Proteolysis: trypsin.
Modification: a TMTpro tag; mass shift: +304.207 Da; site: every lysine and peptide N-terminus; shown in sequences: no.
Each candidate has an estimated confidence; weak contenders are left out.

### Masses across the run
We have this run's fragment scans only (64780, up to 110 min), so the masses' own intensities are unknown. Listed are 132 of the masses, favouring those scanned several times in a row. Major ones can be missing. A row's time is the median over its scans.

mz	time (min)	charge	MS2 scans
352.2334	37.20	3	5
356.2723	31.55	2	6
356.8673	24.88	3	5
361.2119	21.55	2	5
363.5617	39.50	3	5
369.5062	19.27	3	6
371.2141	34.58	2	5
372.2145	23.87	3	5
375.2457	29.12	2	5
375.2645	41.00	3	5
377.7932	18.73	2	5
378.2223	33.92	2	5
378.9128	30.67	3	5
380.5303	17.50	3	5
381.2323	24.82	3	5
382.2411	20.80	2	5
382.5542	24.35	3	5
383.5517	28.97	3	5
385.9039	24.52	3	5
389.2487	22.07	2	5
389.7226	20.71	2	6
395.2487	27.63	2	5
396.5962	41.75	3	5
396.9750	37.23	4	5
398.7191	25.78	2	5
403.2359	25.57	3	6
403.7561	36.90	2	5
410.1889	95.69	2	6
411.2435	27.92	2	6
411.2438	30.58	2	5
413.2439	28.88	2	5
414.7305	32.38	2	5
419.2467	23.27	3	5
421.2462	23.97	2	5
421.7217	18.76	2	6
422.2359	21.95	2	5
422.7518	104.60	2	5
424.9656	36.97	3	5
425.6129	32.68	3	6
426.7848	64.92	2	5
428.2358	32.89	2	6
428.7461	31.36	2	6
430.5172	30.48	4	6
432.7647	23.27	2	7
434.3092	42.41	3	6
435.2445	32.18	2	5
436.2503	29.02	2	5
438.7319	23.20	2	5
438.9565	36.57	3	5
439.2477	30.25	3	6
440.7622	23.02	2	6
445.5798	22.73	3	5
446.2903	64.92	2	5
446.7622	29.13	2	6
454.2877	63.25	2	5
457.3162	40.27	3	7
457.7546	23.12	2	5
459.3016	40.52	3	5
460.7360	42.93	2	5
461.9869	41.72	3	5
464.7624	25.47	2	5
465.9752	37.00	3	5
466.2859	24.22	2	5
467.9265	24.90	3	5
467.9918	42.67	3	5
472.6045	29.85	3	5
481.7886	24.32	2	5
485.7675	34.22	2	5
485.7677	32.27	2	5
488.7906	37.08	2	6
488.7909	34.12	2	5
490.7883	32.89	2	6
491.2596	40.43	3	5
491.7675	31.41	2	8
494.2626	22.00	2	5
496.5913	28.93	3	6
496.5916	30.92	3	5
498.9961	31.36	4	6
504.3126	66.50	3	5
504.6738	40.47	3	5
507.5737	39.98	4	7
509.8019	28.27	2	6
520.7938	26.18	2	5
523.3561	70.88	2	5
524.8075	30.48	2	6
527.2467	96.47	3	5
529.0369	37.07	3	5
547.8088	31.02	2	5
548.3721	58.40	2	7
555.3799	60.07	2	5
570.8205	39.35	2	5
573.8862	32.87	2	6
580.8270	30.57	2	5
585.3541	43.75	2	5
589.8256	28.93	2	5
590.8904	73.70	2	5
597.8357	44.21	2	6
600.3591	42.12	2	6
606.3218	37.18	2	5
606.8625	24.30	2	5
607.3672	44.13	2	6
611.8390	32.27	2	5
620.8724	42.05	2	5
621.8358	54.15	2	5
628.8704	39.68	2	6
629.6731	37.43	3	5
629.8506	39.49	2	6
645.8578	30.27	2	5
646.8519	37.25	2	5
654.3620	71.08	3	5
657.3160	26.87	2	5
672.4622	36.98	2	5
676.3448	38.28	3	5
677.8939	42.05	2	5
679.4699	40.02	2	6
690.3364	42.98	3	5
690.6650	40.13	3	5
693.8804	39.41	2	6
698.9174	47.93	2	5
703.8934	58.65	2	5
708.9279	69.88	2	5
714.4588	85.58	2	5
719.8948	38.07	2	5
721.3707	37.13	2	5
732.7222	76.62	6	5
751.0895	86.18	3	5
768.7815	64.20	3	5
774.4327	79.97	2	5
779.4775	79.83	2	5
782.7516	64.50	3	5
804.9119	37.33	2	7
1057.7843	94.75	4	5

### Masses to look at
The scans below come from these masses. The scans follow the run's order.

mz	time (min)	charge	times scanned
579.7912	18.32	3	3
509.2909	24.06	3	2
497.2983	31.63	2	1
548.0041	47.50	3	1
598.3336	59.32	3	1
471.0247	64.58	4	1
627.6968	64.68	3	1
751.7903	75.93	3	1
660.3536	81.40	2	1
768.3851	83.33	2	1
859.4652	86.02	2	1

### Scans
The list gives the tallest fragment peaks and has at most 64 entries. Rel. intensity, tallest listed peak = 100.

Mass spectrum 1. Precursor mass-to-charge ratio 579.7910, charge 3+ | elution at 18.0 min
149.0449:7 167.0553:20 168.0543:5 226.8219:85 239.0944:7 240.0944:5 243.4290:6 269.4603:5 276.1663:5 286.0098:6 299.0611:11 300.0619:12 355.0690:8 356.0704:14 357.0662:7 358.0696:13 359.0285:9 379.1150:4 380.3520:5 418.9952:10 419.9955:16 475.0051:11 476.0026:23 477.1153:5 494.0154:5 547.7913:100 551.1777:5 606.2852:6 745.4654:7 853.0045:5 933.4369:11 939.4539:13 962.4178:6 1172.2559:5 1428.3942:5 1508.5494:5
Fragment assignments: no ion series assigned
Peptide: unknown

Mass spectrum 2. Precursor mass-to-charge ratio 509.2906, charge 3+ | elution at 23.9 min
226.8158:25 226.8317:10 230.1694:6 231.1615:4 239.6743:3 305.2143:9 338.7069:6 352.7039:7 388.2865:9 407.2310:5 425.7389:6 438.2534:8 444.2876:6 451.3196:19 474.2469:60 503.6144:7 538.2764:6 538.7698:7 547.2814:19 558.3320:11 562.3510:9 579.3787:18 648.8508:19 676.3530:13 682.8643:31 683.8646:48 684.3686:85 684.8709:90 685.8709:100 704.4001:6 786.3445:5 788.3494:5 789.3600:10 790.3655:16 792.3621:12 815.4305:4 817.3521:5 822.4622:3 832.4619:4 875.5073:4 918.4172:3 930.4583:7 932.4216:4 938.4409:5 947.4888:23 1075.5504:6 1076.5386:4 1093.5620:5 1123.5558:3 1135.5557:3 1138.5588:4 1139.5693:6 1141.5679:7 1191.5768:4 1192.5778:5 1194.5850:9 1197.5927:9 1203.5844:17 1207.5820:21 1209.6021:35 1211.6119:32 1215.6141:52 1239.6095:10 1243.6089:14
Fragment assignments: b1++ 231.1615 | tag ion 305.2143 | b3++ 352.7039 | y1+ 451.3196 | b5++ 474.2469 | parent-NH3+++ 503.6144 | b6++ 538.2764 | b2-NH3+ 558.3320 | y2-NH3+ 562.3510 | y2+ 579.3787 | b3+ 704.4001 | b4-NH3+ 815.4305 | y4+ 822.4622 | b4+ 832.4619 | b5-NH3+ 930.4583 | b5+ 947.4888 | b6+ 1075.5504
Peptide: RNEQDQK
How sure: 99%

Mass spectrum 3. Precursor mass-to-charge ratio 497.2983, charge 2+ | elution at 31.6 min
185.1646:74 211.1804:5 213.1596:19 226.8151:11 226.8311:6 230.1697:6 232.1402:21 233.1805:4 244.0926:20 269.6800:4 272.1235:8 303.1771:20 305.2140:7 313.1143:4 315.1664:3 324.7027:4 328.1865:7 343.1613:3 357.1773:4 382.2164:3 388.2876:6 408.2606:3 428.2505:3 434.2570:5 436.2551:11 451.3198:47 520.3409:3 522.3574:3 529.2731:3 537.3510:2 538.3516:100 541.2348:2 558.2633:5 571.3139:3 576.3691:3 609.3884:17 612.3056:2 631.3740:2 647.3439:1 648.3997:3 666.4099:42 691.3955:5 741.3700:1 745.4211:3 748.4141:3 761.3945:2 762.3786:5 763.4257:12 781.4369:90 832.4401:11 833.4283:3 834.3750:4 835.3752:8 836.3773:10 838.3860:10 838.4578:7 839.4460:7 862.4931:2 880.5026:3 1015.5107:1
Fragment assignments: no ion series assigned
Peptide: no reliable match

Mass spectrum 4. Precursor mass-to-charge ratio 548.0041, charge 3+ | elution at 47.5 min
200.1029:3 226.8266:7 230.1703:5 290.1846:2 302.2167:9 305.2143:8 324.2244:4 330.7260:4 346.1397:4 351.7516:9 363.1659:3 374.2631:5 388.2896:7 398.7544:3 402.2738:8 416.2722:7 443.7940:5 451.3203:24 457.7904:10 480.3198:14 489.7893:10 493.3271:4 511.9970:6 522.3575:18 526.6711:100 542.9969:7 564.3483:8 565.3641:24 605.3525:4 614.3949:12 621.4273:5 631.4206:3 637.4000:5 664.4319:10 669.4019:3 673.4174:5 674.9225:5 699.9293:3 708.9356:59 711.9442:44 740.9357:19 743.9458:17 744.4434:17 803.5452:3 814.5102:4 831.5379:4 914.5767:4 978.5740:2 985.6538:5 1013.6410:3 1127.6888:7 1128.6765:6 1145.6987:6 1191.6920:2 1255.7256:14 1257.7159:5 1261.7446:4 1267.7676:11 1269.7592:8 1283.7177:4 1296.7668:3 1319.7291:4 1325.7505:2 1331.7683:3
Fragment assignments: tag ion 305.2143 | b5++ 416.2722 | y1+ 451.3203 | b6++ 489.7893 | parent-CH4SO+++ 526.6711 | y2+ 565.3641 | b3-NH3+ 614.3949 | b3+ 631.4206 | y3+ 664.4319 | a5+ 803.5452 | b5-NH3+ 814.5102 | b5+ 831.5379 | b6-CH4SO+ 914.5767 | b6+ 978.5740 | b7-CH4SO+ 1013.6410 | b8-CH4SO+ 1127.6888 | b8+ 1191.6920
Peptide: RGLVTM[Oxidation]VNK
How sure: 99%

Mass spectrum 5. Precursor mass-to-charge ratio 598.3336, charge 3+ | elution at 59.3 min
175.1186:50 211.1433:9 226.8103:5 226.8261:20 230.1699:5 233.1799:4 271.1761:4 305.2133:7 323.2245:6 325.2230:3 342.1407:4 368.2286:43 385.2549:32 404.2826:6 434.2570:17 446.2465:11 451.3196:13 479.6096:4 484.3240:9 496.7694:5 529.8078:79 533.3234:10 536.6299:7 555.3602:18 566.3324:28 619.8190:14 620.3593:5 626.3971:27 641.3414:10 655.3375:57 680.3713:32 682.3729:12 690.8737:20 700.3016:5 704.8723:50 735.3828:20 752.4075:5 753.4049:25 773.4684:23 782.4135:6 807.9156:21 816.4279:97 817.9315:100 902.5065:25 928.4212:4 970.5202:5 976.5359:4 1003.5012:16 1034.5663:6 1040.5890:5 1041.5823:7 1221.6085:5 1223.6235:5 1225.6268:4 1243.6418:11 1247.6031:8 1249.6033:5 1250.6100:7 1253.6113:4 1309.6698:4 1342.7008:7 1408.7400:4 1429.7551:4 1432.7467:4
Fragment assignments: y1+ 175.1186 | internal PI 211.1433 | y2-NH3+ 271.1761 | tag ion 305.2133 | y3-NH3+ 368.2286 | y3+ 385.2549 | b1+ 434.2570 | b5++ 446.2465 | y4+ 484.3240 | y9++ 529.8078 | b2+ 533.3234 | y5+ 555.3602 | b8++ 619.8190 | b3+ 620.3593 | y6+ 626.3971 | b9++ 655.3375 | y12++ 680.3713 | b10++ 704.8723 | b4+ 735.3828 | b11++ 753.4049 | y7+ 773.4684 | y8+ 902.5065 | b6-NH3+ 1003.5012 | y9-H2O+ 1040.5890 | y9-NH3+ 1041.5823 | b8-NH3+ 1221.6085 | y11-NH3+ 1243.6418 | b9+ 1309.6698 | y12-NH3+ 1342.7008 | b10+ 1408.7400
Peptide: EVSDREFAAVPIR
How sure: 99%

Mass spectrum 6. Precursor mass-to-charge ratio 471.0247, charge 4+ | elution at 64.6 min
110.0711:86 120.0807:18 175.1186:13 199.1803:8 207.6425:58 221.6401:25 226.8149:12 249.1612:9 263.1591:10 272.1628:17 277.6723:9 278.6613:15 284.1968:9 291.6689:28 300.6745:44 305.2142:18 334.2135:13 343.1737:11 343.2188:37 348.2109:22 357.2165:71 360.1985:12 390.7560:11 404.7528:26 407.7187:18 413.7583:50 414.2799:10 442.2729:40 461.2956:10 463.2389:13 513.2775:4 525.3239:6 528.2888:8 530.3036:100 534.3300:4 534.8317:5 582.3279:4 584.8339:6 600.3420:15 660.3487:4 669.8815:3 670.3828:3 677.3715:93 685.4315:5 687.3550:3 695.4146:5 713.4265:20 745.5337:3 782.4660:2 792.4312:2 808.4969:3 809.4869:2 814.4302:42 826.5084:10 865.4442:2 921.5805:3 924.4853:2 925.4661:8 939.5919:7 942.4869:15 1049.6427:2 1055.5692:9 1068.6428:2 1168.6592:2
Fragment assignments: imm. H 110.0711 | imm. F 120.0807 | y1+ 175.1186 | b1++ 221.6401 | b2-H2O++ 263.1591 | b2++ 272.1628 | internal GLL 284.1968 | b3-H2O++ 291.6689 | b3++ 300.6745 | tag ion 305.2142 | y3-NH3+ 343.1737 | b4-H2O++ 348.2109 | b4++ 357.2165 | y3+ 360.1985 | b5-H2O++ 404.7528 | y7++ 407.7187 | b5++ 413.7583 | a1+ 414.2799 | b1+ 442.2729 | b6-H2O++ 461.2956 | y8-NH3++ 463.2389 | y5-NH3+ 513.2775 | b7-H2O++ 525.3239 | y9++ 528.2888 | y5+ 530.3036 | b7++ 534.3300 | b3-H2O+ 582.3279 | y10++ 584.8339 | b3+ 600.3420 | y6-NH3+ 660.3487 | y12++ 669.8815 | y12++ 13C 670.3828 | y6+ 677.3715 | a4+ 685.4315 | b4-H2O+ 695.4146 | b4+ 713.4265 | b5-H2O+ 808.4969 | y7+ 814.4302 | b5+ 826.5084 | b6-H2O+ 921.5805 | y8-NH3+ 925.4661 | b6+ 939.5919 | y8+ 942.4869 | b7-H2O+ 1049.6427 | y9+ 1055.5692 | y10+ 1168.6592
Peptide: HTGLLLQHFGINAR
How sure: 99%

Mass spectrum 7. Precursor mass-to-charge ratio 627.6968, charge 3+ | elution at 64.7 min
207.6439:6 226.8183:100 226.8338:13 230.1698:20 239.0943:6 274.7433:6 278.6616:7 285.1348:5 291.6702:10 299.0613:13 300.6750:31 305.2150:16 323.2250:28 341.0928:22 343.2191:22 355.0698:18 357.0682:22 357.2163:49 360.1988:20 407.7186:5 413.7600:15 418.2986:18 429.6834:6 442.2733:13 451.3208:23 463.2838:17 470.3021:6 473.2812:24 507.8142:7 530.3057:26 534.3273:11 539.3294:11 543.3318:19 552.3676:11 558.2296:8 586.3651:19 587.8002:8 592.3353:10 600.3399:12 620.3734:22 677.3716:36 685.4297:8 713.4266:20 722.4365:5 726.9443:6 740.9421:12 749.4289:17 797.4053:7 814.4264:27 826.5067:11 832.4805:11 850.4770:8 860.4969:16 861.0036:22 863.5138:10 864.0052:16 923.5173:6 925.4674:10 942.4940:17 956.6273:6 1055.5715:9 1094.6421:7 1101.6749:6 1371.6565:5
The same neutral mass as scan 6, in a different charge state and at about the same time. Shared peaks include scan 6's b7++, y3+, y5+, y6+, y7+, y7++, y8+ and y9+.
Fragment assignments: b3-H2O++ 291.6702 | b3++ 300.6750 | tag ion 305.2150 | b4++ 357.2163 | y3+ 360.1988 | y7++ 407.7186 | b5++ 413.7600 | b1+ 442.2733 | b6++ 470.3021 | y4+ 473.2812 | y5+ 530.3057 | b7++ 534.3273 | b3+ 600.3399 | y6+ 677.3716 | a4+ 685.4297 | b4+ 713.4266 | y7-NH3+ 797.4053 | y7+ 814.4264 | b5+ 826.5067 | y8-NH3+ 925.4674 | y8+ 942.4940 | y9+ 1055.5715
Peptide: HTGLLLQHFGINAR
How sure: 99%

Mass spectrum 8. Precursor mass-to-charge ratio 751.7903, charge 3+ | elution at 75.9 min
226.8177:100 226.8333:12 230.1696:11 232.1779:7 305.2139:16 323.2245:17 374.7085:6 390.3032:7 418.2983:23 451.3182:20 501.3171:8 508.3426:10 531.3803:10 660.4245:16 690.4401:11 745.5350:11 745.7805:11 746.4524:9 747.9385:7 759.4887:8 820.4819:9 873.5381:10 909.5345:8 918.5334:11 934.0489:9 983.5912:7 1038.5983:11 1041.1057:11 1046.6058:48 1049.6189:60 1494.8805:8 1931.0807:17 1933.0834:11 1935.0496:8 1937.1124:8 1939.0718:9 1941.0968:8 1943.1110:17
Fragment assignments: tag ion 305.2139 | a1+ 390.3032 | b1+ 418.2983 | y4+ 501.3171 | b2+ 531.3803 | b3+ 660.4245 | parent-H2O+++ 745.7805 | y10++ 747.9385 | b4+ 759.4887 | b9++ 820.4819 | b5+ 873.5381 | y13-H2O++ 909.5345 | y13++ 918.5334 | b11++ 934.0489 | b12++ 983.5912 | y10+ 1494.8805
Peptide: LIEVNNGKYLNVIR
How sure: 99%

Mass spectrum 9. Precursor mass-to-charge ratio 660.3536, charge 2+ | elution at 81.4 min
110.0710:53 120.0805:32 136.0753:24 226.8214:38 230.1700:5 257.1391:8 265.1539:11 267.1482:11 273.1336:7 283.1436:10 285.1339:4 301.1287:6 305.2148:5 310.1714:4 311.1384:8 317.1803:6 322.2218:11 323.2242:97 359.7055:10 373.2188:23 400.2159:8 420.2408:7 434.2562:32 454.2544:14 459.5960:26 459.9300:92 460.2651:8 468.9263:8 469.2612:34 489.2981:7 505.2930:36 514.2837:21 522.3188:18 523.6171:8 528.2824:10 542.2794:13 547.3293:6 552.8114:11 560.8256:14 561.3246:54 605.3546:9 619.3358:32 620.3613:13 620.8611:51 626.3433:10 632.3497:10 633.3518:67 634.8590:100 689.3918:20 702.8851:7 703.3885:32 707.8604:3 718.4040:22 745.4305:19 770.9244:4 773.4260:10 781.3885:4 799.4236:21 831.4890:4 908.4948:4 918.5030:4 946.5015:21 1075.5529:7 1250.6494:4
Fragment assignments: no ion series assigned
Peptide: no reliable match

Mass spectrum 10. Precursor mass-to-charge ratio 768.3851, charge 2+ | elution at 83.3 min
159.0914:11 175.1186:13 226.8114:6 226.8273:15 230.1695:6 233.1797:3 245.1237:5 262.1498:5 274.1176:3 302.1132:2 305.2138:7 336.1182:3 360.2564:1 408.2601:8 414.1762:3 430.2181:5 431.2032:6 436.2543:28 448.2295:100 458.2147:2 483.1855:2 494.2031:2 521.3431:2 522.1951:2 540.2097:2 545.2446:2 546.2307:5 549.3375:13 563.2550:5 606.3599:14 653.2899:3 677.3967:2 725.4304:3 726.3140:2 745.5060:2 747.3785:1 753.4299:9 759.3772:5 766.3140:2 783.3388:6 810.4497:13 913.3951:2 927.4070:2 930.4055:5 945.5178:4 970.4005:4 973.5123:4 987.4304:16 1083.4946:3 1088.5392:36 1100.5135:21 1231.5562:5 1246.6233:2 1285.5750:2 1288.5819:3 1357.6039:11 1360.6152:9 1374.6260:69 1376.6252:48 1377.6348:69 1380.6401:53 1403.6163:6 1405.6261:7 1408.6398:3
Fragment assignments: imm. W 159.0914 | y1+ 175.1186 | y2-NH3+ 245.1237 | y2+ 262.1498 | internal WS 274.1176 | internal DW 302.1132 | tag ion 305.2138 | internal GYD 336.1182 | a1+ 408.2601 | y3-H2O+ 430.2181 | y3-NH3+ 431.2032 | b1+ 436.2543 | y3+ 448.2295 | internal FGYD 483.1855 | a2+ 521.3431 | internal GYDW 522.1951 | y4-H2O+ 545.2446 | y4-NH3+ 546.2307 | b2+ 549.3375 | y4+ 563.2550 | b3+ 606.3599 | a4+ 725.4304 | y5+ 726.3140 | b4+ 753.4299 | parent-H2O++ 759.3772 | y6-NH3+ 766.3140 | y6+ 783.3388 | b5+ 810.4497 | y7+ 930.4055 | a6+ 945.5178 | y8-NH3+ 970.4005 | b6+ 973.5123 | y8+ 987.4304 | y9-NH3+ 1083.4946 | b7+ 1088.5392 | y9+ 1100.5135
Peptide: MLGFGYDWSR
How sure: 99%

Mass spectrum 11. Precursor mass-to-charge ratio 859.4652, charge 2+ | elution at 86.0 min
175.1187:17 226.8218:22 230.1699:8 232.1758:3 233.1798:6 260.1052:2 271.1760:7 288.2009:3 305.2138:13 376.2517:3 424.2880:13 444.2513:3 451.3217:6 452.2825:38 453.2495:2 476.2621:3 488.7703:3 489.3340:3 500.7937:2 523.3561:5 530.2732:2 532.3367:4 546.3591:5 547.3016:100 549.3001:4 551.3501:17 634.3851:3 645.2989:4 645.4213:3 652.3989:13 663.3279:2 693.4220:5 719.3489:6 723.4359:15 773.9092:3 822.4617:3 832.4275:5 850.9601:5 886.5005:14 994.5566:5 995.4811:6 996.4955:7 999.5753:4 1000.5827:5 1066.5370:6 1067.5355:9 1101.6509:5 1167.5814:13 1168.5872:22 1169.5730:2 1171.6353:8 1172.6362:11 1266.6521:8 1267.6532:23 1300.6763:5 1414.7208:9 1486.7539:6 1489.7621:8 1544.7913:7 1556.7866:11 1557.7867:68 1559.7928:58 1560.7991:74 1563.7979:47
Fragment assignments: y1+ 175.1187 | internal AGM 260.1052 | y2-NH3+ 271.1760 | y2+ 288.2009 | tag ion 305.2138 | a1+ 424.2880 | b1+ 452.2825 | y4+ 476.2621 | a2+ 523.3561 | y5-NH3+ 530.2732 | y5+ 547.3016 | b2+ 551.3501 | b3-H2O+ 634.3851 | y6-NH3+ 645.2989 | b3+ 652.3989 | y7+ 719.3489 | b4+ 723.4359 | y8+ 832.4275 | parent-NH3++ 850.9601 | b5+ 886.5005 | b6+ 999.5753 | b6+ 13C 1000.5827 | y10+ 1066.5370 | y11+ 1167.5814 | b8+ 1171.6353 | b8+ 13C 1172.6362 | y12+ 1266.6521
Peptide: FVTAYLGDAGMLR
How sure: 99%

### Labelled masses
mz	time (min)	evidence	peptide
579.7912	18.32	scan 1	unlabelled
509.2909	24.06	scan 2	RNEQDQK
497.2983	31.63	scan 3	unlabelled
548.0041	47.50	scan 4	RGLVTM[Oxidation]VNK
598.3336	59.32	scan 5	EVSDREFAAVPIR
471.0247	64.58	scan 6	HTGLLLQHFGINAR
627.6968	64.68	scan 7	HTGLLLQHFGINAR
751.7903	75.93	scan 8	LIEVNNGKYLNVIR
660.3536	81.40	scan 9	unlabelled
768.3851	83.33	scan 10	MLGFGYDWSR
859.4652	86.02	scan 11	FVTAYLGDAGMLR